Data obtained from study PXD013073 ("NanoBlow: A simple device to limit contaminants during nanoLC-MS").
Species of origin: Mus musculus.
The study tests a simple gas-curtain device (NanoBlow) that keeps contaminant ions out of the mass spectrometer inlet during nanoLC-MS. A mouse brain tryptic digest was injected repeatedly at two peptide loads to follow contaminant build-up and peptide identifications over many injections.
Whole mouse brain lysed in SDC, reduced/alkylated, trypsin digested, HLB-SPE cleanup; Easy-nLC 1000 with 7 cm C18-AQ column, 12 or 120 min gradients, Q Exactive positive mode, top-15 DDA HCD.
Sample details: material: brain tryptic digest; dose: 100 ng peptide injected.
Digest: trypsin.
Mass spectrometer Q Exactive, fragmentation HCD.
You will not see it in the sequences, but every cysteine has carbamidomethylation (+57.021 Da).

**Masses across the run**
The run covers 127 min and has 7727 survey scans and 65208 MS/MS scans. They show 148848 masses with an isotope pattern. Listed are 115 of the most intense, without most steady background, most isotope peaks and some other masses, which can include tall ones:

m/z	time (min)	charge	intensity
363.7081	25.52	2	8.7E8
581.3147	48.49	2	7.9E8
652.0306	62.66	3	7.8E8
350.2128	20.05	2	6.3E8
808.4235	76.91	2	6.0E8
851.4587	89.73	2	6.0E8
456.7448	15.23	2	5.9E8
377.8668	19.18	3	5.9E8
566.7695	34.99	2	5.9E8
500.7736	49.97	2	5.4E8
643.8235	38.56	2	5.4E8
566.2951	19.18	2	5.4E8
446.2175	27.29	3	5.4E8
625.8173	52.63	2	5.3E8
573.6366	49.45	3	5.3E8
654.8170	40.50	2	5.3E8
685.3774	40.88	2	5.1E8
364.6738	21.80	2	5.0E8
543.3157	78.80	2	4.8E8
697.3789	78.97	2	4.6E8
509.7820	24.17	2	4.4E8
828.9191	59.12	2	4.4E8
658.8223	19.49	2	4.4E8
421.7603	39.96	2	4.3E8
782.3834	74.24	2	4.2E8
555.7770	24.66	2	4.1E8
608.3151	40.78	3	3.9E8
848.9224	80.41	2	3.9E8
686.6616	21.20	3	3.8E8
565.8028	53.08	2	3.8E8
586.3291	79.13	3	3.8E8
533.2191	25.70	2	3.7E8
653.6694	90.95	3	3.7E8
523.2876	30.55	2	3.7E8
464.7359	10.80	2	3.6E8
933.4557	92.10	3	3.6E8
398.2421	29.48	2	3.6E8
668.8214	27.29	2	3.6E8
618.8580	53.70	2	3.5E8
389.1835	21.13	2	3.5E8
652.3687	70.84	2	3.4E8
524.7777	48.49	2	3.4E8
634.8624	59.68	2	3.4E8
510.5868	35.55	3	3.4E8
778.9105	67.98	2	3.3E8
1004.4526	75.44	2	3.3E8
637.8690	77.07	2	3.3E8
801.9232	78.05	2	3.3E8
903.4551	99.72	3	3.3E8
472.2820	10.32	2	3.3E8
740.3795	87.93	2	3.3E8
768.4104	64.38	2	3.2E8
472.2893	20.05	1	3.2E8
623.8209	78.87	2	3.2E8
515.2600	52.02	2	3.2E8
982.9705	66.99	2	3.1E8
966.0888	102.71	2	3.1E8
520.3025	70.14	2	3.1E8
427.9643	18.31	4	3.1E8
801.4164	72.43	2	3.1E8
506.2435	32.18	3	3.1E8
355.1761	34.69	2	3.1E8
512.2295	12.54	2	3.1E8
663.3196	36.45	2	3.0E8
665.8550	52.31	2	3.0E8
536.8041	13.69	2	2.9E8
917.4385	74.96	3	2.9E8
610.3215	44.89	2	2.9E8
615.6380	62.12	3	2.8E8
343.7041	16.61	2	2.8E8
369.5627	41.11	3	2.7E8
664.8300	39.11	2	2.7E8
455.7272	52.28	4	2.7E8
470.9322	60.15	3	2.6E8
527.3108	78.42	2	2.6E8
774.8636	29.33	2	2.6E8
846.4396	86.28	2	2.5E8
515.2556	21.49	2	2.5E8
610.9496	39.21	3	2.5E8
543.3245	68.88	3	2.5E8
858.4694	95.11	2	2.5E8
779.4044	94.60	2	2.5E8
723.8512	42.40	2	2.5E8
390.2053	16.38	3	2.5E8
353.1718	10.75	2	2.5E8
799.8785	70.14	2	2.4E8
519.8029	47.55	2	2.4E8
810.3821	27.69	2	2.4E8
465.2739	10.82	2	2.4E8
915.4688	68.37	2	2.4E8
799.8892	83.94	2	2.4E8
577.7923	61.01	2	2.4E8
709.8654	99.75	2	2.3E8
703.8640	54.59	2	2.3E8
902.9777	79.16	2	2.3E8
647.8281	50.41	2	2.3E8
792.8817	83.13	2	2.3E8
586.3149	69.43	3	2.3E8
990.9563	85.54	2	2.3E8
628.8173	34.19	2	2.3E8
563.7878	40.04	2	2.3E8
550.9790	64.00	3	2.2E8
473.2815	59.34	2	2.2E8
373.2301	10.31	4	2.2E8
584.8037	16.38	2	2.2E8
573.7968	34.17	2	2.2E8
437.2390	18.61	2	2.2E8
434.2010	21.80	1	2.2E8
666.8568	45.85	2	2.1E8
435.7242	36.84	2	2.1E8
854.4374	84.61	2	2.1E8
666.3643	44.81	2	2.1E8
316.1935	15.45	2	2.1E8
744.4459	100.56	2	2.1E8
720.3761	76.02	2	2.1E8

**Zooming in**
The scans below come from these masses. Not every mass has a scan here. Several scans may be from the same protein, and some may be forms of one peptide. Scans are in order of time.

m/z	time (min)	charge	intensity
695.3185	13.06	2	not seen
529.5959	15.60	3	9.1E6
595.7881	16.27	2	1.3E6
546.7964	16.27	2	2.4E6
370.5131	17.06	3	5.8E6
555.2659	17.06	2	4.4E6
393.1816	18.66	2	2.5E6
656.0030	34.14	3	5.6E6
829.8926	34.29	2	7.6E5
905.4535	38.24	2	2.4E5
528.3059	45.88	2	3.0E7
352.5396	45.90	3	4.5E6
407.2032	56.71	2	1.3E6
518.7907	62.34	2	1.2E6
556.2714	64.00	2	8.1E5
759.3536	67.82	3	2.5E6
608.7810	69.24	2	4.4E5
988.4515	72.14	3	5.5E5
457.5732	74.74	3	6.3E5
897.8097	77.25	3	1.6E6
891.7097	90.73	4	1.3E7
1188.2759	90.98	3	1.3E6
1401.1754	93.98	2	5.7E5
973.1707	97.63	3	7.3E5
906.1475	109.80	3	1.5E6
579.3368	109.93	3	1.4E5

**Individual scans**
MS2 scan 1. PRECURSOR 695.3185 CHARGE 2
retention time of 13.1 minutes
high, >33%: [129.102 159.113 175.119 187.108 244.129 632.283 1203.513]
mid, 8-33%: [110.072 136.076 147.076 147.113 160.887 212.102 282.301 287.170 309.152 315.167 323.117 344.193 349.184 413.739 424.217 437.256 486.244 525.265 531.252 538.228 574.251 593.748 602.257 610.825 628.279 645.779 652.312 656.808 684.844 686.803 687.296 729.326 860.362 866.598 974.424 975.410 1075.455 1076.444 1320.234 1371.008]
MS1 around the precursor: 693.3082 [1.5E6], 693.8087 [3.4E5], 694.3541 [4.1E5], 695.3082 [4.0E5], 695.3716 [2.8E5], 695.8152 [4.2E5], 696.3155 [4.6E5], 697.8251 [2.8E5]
Fragment assignments: y1 = 175.119, y3 = 349.184, y4 = 486.244, y6 = 729.326, y7 = 860.362, y8 = 974.424, y9 = 1075.455, y9++ = 538.228, y11 = 1203.513, y11++ = 602.257, b2 = 187.108, b3 = 244.129, b4 = 315.167, y11-NH3++ = 593.748, a2 = 159.113, a4 = 287.170, precursor-NH3++ = 686.803, imm H = 110.072
Suggested sequence: SVGATNMNEHSSR, 99%
Protein: Kinesin-like protein KIF3B (Kif3b, Q61771) (or a close relative)

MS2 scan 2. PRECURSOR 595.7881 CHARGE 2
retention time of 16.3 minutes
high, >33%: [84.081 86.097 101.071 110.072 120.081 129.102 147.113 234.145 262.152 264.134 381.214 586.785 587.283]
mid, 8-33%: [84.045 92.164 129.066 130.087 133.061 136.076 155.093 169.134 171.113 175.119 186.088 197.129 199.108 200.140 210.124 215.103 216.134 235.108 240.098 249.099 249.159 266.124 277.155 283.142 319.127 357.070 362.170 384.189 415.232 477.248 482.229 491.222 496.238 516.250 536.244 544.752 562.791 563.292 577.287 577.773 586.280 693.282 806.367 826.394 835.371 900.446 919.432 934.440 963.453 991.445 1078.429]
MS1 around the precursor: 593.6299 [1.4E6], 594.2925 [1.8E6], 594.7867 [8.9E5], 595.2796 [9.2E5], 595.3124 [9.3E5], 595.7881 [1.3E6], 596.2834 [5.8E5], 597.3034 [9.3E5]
Fragment assignments: y1 = 147.113, y2 = 234.145, y1-H2O = 129.102, y1-NH3 = 130.087, y2-H2O = 216.134, a1 = 101.071, precursor-H2O++ = 586.785, precursor-NH3++ = 587.283, imm E-H2O = 84.045, imm K-NH3 = 84.081, imm L/I = 86.097
Suggested sequence: QDQEGLASAGSK, 50%
Protein: Family with sequence similarity 171, member A1 (Fam171a1, A2ATK9), if the peptide is right

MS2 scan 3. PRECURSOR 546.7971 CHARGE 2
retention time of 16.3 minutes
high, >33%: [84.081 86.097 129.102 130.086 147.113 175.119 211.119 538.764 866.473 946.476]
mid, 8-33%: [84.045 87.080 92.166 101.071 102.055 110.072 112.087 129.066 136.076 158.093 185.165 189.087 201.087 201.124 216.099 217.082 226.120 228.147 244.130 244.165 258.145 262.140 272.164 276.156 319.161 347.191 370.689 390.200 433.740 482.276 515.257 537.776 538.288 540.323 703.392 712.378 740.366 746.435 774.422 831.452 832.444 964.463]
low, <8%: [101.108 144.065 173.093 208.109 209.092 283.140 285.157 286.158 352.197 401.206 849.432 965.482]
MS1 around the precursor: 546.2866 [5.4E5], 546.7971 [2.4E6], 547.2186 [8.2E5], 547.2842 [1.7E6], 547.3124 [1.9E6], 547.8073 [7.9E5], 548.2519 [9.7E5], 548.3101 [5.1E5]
Fragment assignments: y1 = 147.113, y2 = 262.140, y3 = 319.161, y4 = 390.200, b5 = 540.323, b6 = 703.392, b6++ = 352.197, b7 = 774.422, b8 = 831.452, b9 = 946.476, y1-H2O = 129.102, y1-NH3 = 130.086, y2-H2O = 244.130, a7 = 746.435, precursor-NH3++ = 538.288, imm Q-NH3 = 84.045, imm K-NH3 = 84.081, imm L/I = 86.097, imm Q = 101.071, imm K = 101.108, imm R-NH3 = 112.087, imm Y = 136.076
Suggested sequence: RLQAAYAGDK, 99%
Protein: Spectrin beta chain, non-erythrocytic 1 (Sptbn1, Q62261)

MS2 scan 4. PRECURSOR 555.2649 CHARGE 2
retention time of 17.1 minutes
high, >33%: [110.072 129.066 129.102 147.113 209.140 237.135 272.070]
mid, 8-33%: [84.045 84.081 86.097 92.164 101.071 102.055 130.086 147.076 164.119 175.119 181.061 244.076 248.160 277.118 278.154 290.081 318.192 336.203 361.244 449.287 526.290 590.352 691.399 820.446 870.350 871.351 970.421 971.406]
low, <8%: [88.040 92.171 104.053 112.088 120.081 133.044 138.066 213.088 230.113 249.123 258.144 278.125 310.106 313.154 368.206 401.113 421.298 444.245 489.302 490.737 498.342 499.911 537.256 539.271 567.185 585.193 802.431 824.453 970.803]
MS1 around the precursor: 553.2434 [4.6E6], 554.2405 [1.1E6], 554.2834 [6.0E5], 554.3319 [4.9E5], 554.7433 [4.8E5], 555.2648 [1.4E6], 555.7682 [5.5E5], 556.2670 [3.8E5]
Fragment assignments: y1 = 147.113, y2 = 248.160, y3 = 361.244, y4 = 489.302, y5 = 590.352, y6 = 691.399, y7 = 820.446, y8++ = 490.737, b2 = 290.081, y1-H2O = 129.102, y1-NH3 = 130.086, y7-H2O = 802.431, b2-H2O = 272.070, b3-H2O = 401.113, a1 = 102.055, internal TTQI = 444.245, imm E-H2O = 84.045, imm K-NH3 = 84.081, imm L/I = 86.097, imm Q = 101.071, imm C(cam) = 133.044
Suggested sequence: ECETTQITK, 99%
Protein: Guanylate cyclase soluble subunit alpha-2 (Gucy1a2, F8VQK3)

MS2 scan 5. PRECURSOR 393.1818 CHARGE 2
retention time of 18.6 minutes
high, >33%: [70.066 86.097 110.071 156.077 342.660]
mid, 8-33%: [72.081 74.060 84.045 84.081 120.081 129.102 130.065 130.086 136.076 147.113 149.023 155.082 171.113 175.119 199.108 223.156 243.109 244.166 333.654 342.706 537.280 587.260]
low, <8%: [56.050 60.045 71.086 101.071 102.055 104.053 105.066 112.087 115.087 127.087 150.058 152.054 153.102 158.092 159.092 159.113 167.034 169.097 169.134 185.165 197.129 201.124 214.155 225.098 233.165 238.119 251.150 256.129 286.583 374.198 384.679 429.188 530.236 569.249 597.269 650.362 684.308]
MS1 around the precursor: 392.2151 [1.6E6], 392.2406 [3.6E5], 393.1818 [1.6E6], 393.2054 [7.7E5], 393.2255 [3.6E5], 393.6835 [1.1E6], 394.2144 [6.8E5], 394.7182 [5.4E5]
Fragment assignments: y1 = 156.077, y2 = 243.109, y3 = 429.188, y4 = 530.236, y5 = 587.260, y6 = 684.308, y6++ = 342.660, b2 = 199.108, b3 = 256.129, y2-H2O = 225.098, y5-H2O = 569.249, y6-H2O++ = 333.654, b3-H2O = 238.119, a1 = 74.060, a2 = 171.113, internal PG-CO = 127.087, internal PG = 155.082, imm S = 60.045, imm P = 70.066, imm H = 110.071, imm W = 159.092
Suggested sequence: TPGTWSH, 99%
Protein: Aspartate aminotransferase, cytoplasmic (Got1, P05201)

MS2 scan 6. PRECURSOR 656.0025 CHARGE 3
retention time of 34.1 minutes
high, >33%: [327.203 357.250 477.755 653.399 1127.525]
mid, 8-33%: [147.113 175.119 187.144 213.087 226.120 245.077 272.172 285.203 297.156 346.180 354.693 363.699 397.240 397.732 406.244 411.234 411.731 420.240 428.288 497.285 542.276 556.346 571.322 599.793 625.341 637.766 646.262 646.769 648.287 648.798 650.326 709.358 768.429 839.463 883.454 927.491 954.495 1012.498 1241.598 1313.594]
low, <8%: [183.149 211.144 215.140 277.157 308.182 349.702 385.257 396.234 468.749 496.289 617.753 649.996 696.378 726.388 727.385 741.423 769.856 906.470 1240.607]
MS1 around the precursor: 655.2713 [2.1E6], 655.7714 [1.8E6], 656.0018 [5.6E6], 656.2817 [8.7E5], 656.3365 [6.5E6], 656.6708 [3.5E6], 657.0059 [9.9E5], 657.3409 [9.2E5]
Fragment assignments: y1 = 147.113, y3 = 357.250, y4 = 428.288, y6 = 556.346, y7 = 653.399, y7++ = 327.203, y8 = 768.429, y9 = 883.454, y10 = 1012.498, y11 = 1127.525, y12 = 1240.607, b2 = 285.203, b4 = 497.285, b5 = 625.341, b6 = 726.388, b6++ = 363.699, b7 = 839.463, b7++ = 420.240, b8 = 954.495, b8++ = 477.755, b9++ = 542.276, b10++ = 599.793, b11 = 1313.594, b14++ = 769.856, b6-NH3 = 709.358, b6-H2O++ = 354.693, b7-H2O++ = 411.234, b7-NH3++ = 411.731, b8-H2O++ = 468.749, b11-NH3++ = 648.798, precursor-H2O+++ = 649.996, precursor-NH3+++ = 650.326, internal PL-CO = 183.149, internal TL-CO = 187.144, internal PL = 211.144, internal PD = 213.087, internal TL = 215.140, internal PGA = 226.120, internal DE = 245.077, internal PGAA = 297.156
Suggested sequence: RKPDQTLDEDDPGAAPLK, 99%
Protein: Basigin (Bsg, P18572)

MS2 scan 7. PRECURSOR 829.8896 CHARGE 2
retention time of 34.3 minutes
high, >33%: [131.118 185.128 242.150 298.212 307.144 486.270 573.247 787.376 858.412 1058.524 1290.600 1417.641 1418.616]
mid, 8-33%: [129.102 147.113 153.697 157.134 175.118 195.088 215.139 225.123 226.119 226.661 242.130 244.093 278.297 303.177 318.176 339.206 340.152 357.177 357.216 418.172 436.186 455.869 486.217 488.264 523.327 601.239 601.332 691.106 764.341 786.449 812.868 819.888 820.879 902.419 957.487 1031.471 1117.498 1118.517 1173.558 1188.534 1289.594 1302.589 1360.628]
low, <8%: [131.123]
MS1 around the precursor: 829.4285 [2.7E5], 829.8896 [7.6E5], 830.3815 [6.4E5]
Fragment assignments: y1 = 147.113, y2 = 307.144, y3 = 436.186, y4 = 573.247, y6 = 787.376, y7 = 858.412, y8 = 957.487, y9 = 1058.524, y10 = 1173.558, y11 = 1302.589, y12 = 1417.641, b2 = 242.150, b3 = 357.177, b4 = 486.217, b5 = 601.239, y1-H2O = 129.102, y3-H2O = 418.172, y13-H2O++ = 764.341, b2-NH3 = 225.123, b3-NH3 = 340.152, precursor-H2O++ = 820.879, internal TL = 215.139, internal QD = 244.093
Suggested sequence: LQDEDTVATLHECK, 99%
Protein: 2',3'-cyclic-nucleotide 3'-phosphodiesterase (Cnp, P16330)

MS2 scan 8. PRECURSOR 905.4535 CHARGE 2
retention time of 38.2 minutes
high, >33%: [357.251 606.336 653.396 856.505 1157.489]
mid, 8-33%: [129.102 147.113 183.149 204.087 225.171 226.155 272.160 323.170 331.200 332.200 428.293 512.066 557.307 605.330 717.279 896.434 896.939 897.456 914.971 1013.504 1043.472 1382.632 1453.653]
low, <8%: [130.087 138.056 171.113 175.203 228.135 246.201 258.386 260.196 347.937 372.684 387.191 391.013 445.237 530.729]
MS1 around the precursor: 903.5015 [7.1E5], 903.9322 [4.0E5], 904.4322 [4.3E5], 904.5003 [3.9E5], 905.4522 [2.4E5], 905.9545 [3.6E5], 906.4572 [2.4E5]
Relative to scan 6, the neutral mass is about 156.09 Da lighter. The peaks in common include that scan's y1, y3, y4 and y7. Shifted by that mass: that scan's b11 to 1157.489 (b10 here).
Fragment assignments: y1 = 147.113, y2 = 260.196, y3 = 357.251, y4 = 428.293, y7 = 653.396, b2 = 226.155, b10 = 1157.489, b13 = 1382.632, b14 = 1453.653, y1-H2O = 129.102, y1-NH3 = 130.087, b3-H2O = 323.170, precursor-H2O++ = 896.434, precursor-NH3++ = 896.939
Suggested sequence: KPDQTLDEDDPGAAPLK, 90%
Protein: Basigin (Bsg, P18572)

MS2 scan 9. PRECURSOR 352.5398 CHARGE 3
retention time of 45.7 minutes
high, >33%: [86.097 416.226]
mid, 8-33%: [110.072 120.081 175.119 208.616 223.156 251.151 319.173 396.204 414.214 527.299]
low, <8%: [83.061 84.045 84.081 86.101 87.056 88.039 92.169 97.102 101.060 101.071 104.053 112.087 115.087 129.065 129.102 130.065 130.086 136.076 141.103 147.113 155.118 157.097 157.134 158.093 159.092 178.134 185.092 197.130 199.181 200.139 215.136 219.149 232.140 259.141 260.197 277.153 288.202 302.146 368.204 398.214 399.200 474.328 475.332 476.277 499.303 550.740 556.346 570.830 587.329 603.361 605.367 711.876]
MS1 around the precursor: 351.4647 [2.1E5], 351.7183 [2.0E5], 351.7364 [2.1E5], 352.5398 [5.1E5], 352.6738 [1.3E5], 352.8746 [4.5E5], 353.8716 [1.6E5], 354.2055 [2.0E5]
Fragment assignments: y1 = 175.119, y2 = 232.140, y3 = 319.173, y4 = 416.226, y4++ = 208.616, b2 = 251.151, b3 = 414.214, b4 = 527.299, y1-NH3 = 158.093, y3-NH3 = 302.146, y4-H2O = 398.214, y4-NH3 = 399.200, b3-H2O = 396.204, a2 = 223.156, a4 = 499.303, internal PS-CO = 157.097, internal PS = 185.092, internal IY = 277.153, imm L/I = 86.097, imm H = 110.072, imm R-NH3 = 112.087, imm Y = 136.076
Suggested sequence: HIYLLPSGR, 99%
Protein: Aspartate aminotransferase, cytoplasmic (Got1, P05201)

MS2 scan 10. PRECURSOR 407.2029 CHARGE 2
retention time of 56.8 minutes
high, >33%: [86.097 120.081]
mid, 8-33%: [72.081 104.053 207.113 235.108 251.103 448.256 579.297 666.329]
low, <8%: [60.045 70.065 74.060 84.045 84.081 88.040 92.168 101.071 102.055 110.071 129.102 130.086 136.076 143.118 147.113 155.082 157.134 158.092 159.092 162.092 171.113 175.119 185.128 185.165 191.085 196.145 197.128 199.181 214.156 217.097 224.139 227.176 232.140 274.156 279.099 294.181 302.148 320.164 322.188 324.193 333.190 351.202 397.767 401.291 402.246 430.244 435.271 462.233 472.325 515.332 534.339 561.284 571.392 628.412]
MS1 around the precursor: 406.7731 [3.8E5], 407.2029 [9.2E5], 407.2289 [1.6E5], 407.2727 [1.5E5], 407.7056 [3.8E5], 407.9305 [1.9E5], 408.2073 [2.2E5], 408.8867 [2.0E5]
Fragment assignments: y1 = 147.113, y2 = 294.181, y3 = 351.202, y4 = 448.256, y5 = 579.297, y6 = 666.329, b2 = 235.108, y1-H2O = 129.102, y1-NH3 = 130.086, y3-H2O = 333.190, y4-H2O = 430.244, b2-H2O = 217.097, a2 = 207.113, internal PG = 155.082, internal PGF = 302.148, imm S = 60.045, imm P = 70.065, imm K-NH3 = 84.081, imm M = 104.053, imm F = 120.081
Suggested sequence: FSMPGFK, 99%
Protein: AHNAK nucleoprotein (Ahnak, E9Q616)

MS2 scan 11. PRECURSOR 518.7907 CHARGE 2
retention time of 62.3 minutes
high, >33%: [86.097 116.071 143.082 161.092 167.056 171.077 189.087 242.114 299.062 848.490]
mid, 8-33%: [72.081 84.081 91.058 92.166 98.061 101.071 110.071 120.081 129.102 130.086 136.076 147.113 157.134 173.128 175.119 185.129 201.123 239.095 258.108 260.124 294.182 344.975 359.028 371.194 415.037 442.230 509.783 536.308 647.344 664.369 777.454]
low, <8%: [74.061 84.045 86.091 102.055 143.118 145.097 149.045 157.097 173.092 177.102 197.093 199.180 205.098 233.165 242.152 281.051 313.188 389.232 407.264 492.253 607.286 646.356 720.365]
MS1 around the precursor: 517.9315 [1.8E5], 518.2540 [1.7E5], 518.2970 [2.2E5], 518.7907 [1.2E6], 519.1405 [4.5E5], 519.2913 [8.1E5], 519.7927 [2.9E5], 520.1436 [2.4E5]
Fragment assignments: y1 = 147.113, y4 = 536.308, y5 = 664.369, y6 = 777.454, y6++ = 389.232, y7 = 848.490, b2 = 189.087, b3 = 260.124, y1-H2O = 129.102, y1-NH3 = 130.086, y5-NH3 = 647.344, b2-H2O = 171.077, b3-H2O = 242.114, a2 = 161.092, precursor-H2O++ = 509.783, internal TA-CO = 145.097, internal AL-CO = 157.134, internal TA = 173.092, internal AL = 185.129, internal LQ = 242.152, internal ALQ = 313.188, imm T = 74.061, imm Q-NH3 = 84.045, imm K-NH3 = 84.081, imm L/I = 86.097, imm Q = 101.071, imm Y = 136.076
Suggested sequence: STALQP[Oxidation]YIK, 70%
Protein: Rho GTPase-activating protein 35 (Arhgap35, Q91YM2), if the peptide is right

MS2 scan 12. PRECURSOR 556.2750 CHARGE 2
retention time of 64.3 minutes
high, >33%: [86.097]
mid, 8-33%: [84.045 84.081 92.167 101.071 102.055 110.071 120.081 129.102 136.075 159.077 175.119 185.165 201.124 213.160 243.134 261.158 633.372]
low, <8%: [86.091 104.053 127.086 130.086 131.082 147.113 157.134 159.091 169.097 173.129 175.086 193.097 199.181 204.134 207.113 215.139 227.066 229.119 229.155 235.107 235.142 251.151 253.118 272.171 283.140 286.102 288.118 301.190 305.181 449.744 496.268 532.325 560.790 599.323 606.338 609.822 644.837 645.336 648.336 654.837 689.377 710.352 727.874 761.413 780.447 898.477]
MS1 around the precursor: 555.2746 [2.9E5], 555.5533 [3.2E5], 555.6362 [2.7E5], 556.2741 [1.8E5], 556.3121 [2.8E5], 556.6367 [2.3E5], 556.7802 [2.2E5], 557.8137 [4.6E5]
Fragment assignments: y1 = 175.119, y2 = 272.171, y4 = 532.325, y5 = 633.372, y6 = 780.447, b2-H2O = 227.066, a1 = 102.055, imm E-H2O = 84.045, imm L/I = 86.097, imm F = 120.081
Suggested sequence: EDSFTFIPR, 98%
Protein: Guanylate cyclase soluble subunit alpha-2 (Gucy1a2, F8VQK3)

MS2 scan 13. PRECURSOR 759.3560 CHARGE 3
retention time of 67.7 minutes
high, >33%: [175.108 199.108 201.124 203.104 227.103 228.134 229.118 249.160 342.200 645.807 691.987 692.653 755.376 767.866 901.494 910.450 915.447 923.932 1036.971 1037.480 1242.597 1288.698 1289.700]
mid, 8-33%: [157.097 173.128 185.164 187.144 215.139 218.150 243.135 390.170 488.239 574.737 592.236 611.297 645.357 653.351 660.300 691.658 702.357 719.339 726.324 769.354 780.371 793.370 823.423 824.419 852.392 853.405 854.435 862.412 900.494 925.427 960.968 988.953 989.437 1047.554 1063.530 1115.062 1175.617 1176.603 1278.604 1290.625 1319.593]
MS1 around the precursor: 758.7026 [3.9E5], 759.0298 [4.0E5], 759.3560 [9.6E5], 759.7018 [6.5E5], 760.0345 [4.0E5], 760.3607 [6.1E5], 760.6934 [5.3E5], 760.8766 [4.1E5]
Fragment assignments: y2 = 218.150, y7 = 755.376, y8 = 854.435, y13++ = 719.339, y16++ = 923.932, y18++ = 1036.971, y18+++ = 691.658, b2 = 203.104, b8++ = 488.239, y2-NH3 = 201.124, a2 = 175.108, y18+++ iso1 = 691.987, y18++ iso1 = 1037.480
Suggested sequence: TTPEYVFHCQSAVMSATFAK as its M+1 isotope, 55% / TTPEYVFHCQ[Deamidated]SAVMSATFAK, 15%
The 1 Da shift has two readings: isotope or deamidation.
Protein: Cytoplasmic dynein 1 intermediate chain 2 (Dync1i2, O88487), if the peptide is right

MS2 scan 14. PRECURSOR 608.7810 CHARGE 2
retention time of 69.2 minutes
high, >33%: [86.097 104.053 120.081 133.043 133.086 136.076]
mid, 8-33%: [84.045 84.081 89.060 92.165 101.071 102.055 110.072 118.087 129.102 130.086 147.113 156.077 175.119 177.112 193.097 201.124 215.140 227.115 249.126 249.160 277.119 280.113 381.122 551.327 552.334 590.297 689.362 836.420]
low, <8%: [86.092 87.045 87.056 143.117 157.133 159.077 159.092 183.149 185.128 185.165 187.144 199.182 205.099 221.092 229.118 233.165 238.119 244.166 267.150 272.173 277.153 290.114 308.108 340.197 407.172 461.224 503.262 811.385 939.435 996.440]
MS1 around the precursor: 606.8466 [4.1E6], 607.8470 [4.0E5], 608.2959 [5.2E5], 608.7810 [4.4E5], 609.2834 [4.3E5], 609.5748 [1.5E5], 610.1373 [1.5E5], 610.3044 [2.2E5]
Fragment assignments: y1 = 156.077, y2 = 227.115, y3 = 340.197, y4 = 503.262, y5 = 590.297, y6 = 689.362, y7 = 836.420, b2 = 221.092, b3 = 381.122, a2 = 193.097, internal LA-CO = 157.133, internal LA = 185.128, internal YL-CO = 249.160, internal YL = 277.153, internal CF-CO = 280.113, internal CF = 308.108, internal CFV = 407.172, imm L/I = 86.097, imm H = 110.072, imm F = 120.081, imm C(cam) = 133.043, imm Y = 136.076
Suggested sequence: GYCFVSYLAH, 98%
Protein: Aminopeptidase B (Rnpep, Q8VCT3)

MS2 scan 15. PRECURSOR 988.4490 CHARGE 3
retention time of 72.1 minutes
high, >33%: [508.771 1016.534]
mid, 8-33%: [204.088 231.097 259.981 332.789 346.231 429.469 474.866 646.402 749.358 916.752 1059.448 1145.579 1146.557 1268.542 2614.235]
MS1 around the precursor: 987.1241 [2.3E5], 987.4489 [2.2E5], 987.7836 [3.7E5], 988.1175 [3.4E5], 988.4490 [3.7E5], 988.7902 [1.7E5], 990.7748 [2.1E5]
Fragment assignments: y8 = 1016.534, y8++ = 508.771, y9 = 1145.579, y21++ = 1268.542
Suggested sequence: AGSPLCNSNLQDSEEDVEPPSYHLFR as its M+2 isotope, 40% / AGSPLCNSN[Deamidated]LQDSEEDVEPPSYHLFR as its M+1 isotope, 10% / AGSPLCN[Deamidated]SNLQDSEEDVEPPSYHLFR as its M+1 isotope, 10%
The 1 Da shift has two readings: isotope or deamidation.
Protein: Rho GTPase-activating protein 35 (Arhgap35, Q91YM2), if the peptide is right

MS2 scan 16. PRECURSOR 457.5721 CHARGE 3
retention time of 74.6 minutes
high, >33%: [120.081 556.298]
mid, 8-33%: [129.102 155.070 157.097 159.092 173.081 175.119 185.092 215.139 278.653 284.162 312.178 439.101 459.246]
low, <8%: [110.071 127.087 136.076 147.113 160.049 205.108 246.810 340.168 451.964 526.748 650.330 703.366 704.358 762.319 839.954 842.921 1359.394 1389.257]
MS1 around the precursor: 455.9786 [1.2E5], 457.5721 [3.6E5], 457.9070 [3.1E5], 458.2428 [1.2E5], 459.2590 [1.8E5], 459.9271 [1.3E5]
Fragment assignments: y1 = 175.119, y2 = 312.178, y3 = 459.246, y4 = 556.298, y4++ = 278.653, y5 = 703.366, b2 = 185.092, b3 = 284.162, b6-H2O = 650.330, a2 = 157.097, imm H = 110.071, imm F = 120.081, imm W = 159.092
Suggested sequence: SPVWPTFPFHR, 99%
Protein: Cold shock domain-containing protein C2 (Csdc2, Q91YQ3)

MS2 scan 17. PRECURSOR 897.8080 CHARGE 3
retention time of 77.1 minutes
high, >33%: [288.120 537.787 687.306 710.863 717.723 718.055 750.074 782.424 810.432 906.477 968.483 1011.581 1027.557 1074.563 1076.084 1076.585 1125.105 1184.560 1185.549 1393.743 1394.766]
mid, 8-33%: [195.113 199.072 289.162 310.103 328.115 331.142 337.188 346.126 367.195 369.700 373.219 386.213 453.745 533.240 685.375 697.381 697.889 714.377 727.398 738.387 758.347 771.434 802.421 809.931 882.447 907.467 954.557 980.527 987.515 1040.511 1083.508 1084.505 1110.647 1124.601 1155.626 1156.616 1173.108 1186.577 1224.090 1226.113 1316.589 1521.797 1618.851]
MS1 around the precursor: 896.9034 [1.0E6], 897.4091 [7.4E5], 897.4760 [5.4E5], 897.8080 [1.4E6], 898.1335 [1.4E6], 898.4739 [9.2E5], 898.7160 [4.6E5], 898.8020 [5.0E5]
Fragment assignments: y13++ = 710.863, y20++ = 1074.563, b7 = 727.398, b11 = 1156.616
Suggested sequence: LEGELKGSKVDIDTPQVDVHGPDLK as its M+2 isotope, 50% / VQTATSANTLWKTNSVGVDGISRQR as its M+2 isotope, 10%
More than one peptide fits the precursor and some of the fragments.
Protein: AHNAK nucleoprotein (Ahnak, E9Q616), if the peptide is right

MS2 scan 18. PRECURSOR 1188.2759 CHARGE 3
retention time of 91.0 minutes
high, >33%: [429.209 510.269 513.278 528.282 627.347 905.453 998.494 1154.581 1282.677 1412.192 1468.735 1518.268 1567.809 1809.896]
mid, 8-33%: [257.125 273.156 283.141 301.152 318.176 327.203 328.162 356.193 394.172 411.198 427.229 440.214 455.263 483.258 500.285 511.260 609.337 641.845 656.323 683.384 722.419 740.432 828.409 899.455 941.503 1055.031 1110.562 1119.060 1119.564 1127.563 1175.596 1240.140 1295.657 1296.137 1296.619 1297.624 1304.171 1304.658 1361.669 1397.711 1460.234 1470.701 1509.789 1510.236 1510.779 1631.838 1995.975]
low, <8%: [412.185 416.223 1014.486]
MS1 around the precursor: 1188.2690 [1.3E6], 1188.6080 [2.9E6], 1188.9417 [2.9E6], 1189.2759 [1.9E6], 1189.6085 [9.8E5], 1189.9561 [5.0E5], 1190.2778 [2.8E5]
Fragment assignments: y4 = 416.223, y5 = 513.278, y7 = 683.384, y9 = 899.455, y12 = 1154.581, y13 = 1282.677, y13++ = 641.845, y14 = 1397.711, y15 = 1510.779, y18 = 1809.896, y18++ = 905.453, y19 = 1995.975, y19++ = 998.494, y20++ = 1055.031, y21++ = 1119.060, y22++ = 1175.596, y23++ = 1240.140, y24++ = 1304.171, y25++ = 1361.669, y26++ = 1412.192, y27++ = 1468.735, y28++ = 1518.268, y30++ = 1631.838, b4 = 301.152, b5 = 429.209, b6 = 528.282, b7 = 627.347, b8 = 740.432, y21-NH3++ = 1110.562, y24-NH3++ = 1295.657, b4-H2O = 283.141, b5-H2O = 411.198, b5-NH3 = 412.185, b6-H2O = 510.269, b7-H2O = 609.337, b8-H2O = 722.419, b28-H2O++ = 1460.234, a4 = 273.156, a6 = 500.285, internal GAQ = 257.125, internal QVV = 327.203, internal AGAQ = 328.162, internal GAQV = 356.193, internal PSDLDK = 656.323, y21++ iso1 = 1119.564
Suggested sequence: TAGAQVVLTDQELQLWPSDLDKPSASEGLPPGSR, 99%
Protein: 2',3'-cyclic-nucleotide 3'-phosphodiesterase (Cnp, P16330)

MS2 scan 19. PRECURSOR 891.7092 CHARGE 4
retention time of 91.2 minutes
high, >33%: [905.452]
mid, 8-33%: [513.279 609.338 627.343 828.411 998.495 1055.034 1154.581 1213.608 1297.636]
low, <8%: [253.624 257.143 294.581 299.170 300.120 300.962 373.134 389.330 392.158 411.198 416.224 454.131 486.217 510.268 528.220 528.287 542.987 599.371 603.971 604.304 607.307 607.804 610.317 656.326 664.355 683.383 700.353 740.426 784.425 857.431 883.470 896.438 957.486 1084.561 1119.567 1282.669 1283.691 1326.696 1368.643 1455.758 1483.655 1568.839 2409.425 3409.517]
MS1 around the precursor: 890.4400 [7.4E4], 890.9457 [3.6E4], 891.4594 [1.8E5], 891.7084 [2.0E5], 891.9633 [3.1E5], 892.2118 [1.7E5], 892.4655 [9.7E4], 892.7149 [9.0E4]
Fragment assignments: y4 = 416.224, y5 = 513.279, y5++ = 257.143, y7 = 683.383, y12 = 1154.581, y13 = 1282.669, y18++ = 905.452, y18+++ = 603.971, y19++ = 998.495, y20++ = 1055.034, b7 = 627.343, b8 = 740.426, b11 = 1084.561, b12 = 1213.608, b13 = 1326.696, y18-H2O++ = 896.438, b5-H2O = 411.198, b6-H2O = 510.268, b7-H2O = 609.338, b7-NH3 = 610.317, internal AQV = 299.170, internal PSD = 300.120, internal DQE = 373.134, internal DQEL = 486.217, internal PSDLDK = 656.326, y18+++ iso1 = 604.304
Suggested sequence: TAGAQVVLTDQELQLWPSDLDKPSASEGLPPGSR as its M+1 isotope, 75% / TAGAQVVLTDQELQ[Deamidated]LWPSDLDKPSASEGLPPGSR, 15%
The 1 Da shift has two readings: isotope or deamidation.
Protein: 2',3'-cyclic-nucleotide 3'-phosphodiesterase (Cnp, P16330)

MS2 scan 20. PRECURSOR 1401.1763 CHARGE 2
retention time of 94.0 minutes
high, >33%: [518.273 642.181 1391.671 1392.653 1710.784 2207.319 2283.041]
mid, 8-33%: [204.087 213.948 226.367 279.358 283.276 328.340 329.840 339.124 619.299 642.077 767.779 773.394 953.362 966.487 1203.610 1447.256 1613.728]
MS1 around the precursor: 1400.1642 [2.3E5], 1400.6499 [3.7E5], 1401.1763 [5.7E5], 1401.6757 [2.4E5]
Fragment assignments: y4 = 518.273, y8 = 966.487, b20 = 2283.041, precursor-H2O++ = 1391.671
Suggested sequence: NPKGTSHEM[Oxidation]PKTFTFDAVYDWNAK as its M+1 isotope, 45%
Protein: Kinesin-like protein KIF3B (Kif3b, Q61771), if the peptide is right

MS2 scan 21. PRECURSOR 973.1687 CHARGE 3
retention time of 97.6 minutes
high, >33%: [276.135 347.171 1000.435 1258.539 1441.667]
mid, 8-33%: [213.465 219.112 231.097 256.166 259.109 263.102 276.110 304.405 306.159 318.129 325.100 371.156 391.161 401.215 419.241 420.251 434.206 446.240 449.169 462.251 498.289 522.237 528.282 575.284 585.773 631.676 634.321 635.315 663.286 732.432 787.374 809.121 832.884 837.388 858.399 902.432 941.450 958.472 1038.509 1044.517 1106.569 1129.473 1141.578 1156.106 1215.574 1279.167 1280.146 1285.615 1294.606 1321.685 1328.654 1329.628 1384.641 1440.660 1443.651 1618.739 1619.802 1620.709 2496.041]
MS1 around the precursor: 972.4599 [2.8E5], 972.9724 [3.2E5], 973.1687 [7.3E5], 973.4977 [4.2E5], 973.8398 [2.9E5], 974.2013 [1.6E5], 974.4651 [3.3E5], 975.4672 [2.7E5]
Fragment assignments: y13 = 1384.641, y15 = 1618.739, y25++ = 1321.685, b2 = 276.135, b3 = 347.171, b4 = 446.240, b5 = 575.284, b23++ = 1279.167, b24++ = 1328.654, y6-H2O = 528.282, y9-H2O = 902.432, b2-NH3 = 259.109, internal VVG = 256.166, internal LAPH = 419.241
Suggested sequence: FQAVEVVLTQLAPHTPHETWSGQVVGS, 90%
Protein: Cold shock domain-containing protein C2 (Csdc2, Q91YQ3)

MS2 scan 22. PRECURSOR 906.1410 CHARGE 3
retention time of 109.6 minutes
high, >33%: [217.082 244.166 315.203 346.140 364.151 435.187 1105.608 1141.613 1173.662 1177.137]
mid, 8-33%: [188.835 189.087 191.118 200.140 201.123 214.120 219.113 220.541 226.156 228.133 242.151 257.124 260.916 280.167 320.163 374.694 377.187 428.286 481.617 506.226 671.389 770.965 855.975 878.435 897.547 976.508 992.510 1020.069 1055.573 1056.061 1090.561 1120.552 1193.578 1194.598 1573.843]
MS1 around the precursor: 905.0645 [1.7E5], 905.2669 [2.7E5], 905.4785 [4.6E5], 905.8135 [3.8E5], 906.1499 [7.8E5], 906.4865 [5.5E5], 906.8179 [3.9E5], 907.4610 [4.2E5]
Fragment assignments: y2 = 244.166, y3 = 315.203, y4 = 428.286, y10 = 1173.662, y14 = 1573.843, y15++ = 855.975, y19++ = 1055.573, y21++ = 1141.613, y22++ = 1177.137, b2 = 217.082, b3 = 364.151, b4 = 435.187, b5 = 506.226, y2-H2O = 226.156, b3-H2O = 346.140, a2 = 189.087, internal FA-CO = 191.118, internal VQ-CO = 200.140, internal VN = 214.120, internal FA = 219.113, internal VQ = 228.133, internal QL = 242.151, internal QQ = 257.124, internal TFA = 320.163
Suggested sequence: DTFAATASQLHSN[Deamidated]VVNYVQQILAPK, 85% / DTFAATASQLHSNVVNYVQ[Deamidated]QILAPK, 5%
Same sequence; the site is what is uncertain.
Protein: Aminopeptidase B (Rnpep, Q8VCT3)

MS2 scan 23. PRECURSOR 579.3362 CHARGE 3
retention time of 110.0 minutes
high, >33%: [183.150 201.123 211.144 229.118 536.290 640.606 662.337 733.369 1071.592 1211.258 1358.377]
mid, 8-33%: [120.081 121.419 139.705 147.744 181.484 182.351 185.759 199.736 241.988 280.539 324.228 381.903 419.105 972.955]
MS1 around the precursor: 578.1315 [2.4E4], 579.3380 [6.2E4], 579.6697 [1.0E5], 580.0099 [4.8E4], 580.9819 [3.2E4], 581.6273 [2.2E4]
Fragment assignments: y6 = 662.337, y7 = 733.369, y11++ = 536.290, b2 = 229.118, a2 = 201.123, internal LLP = 324.228
Suggested sequence: DLLPLLPGAIAGEIESK, 90%
Protein: Integrin beta-8 (Itgb8, Q0VBD0)

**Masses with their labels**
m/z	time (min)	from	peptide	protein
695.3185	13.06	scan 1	SVGATNMNEHSSR	Kif3b (or a close relative)
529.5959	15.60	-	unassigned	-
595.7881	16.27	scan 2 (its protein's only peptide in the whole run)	QDQEGLASAGSK (uncertain)	Fam171a1, if the peptide is right (rests on one peptide)
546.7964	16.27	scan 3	RLQAAYAGDK	Sptbn1
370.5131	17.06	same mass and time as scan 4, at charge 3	ECETTQITK	Gucy1a2
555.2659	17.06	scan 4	ECETTQITK	Gucy1a2
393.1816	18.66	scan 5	TPGTWSH	Got1
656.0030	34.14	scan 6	RKPDQTLDEDDPGAAPLK	Bsg
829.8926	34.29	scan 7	LQDEDTVATLHECK	Cnp
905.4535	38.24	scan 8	KPDQTLDEDDPGAAPLK	Bsg
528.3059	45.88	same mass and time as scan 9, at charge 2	HIYLLPSGR	Got1
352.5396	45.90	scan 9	HIYLLPSGR	Got1
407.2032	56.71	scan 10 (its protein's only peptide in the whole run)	FSMPGFK	Ahnak (rests on one peptide)
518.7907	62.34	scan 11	STALQP[Oxidation]YIK (uncertain)	Arhgap35, if the peptide is right
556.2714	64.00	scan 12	EDSFTFIPR	Gucy1a2
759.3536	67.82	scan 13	TTPEYVFHCQSAVMSATFAK as its M+1 isotope (uncertain)	Dync1i2, if the peptide is right
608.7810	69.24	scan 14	GYCFVSYLAH	Rnpep
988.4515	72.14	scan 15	AGSPLCNSNLQDSEEDVEPPSYHLFR as its M+2 isotope (only a guess)	Arhgap35, if the peptide is right
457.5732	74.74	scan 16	SPVWPTFPFHR	Csdc2
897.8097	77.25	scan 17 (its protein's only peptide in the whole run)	LEGELKGSKVDIDTPQVDVHGPDLK as its M+2 isotope (only a guess)	Ahnak, if the peptide is right (rests on one peptide)
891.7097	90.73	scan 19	TAGAQVVLTDQELQLWPSDLDKPSASEGLPPGSR as its M+1 isotope (uncertain)	Cnp
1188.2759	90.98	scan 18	TAGAQVVLTDQELQLWPSDLDKPSASEGLPPGSR	Cnp
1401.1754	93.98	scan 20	NPKGTSHEM[Oxidation]PKTFTFDAVYDWNAK as its M+1 isotope (only a guess)	Kif3b, if the peptide is right
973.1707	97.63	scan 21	FQAVEVVLTQLAPHTPHETWSGQVVGS	Csdc2
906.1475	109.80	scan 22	DTFAATASQLHSN[Deamidated]VVNYVQQILAPK (site uncertain)	Rnpep
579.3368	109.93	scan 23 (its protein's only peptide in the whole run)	DLLPLLPGAIAGEIESK	Itgb8 (rests on one peptide)

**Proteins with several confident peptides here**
- Scans 4 and 12: 2 peptides of Guanylate cyclase soluble subunit alpha-2 (Gucy1a2, F8VQK3). These scans cover residues 293-301 and 667-675 of its 730 residues.
- Scans 5 and 9: 2 peptides of Aspartate aminotransferase, cytoplasmic (Got1, P05201). These scans cover residues 347-353 and 379-387 of its 413 residues.
- Scans 6 and 8: 2 peptides of Basigin (Bsg, P18572). These scans cover residues 353-370 of its 389 residues.
- Scans 7, 18 and 19: 2 peptides of 2',3'-cyclic-nucleotide 3'-phosphodiesterase (Cnp, P16330). These scans cover residues 37-50 and 294-327 of its 420 residues.
- Scans 14 and 22: 2 peptides of Aminopeptidase B (Rnpep, Q8VCT3). These scans cover residues 417-426 and 624-648 of its 650 residues.
- Scans 16 and 21: 2 peptides of Cold shock domain-containing protein C2 (Csdc2, Q91YQ3). These scans cover residues 19-29 and 128-154 of its 154 residues.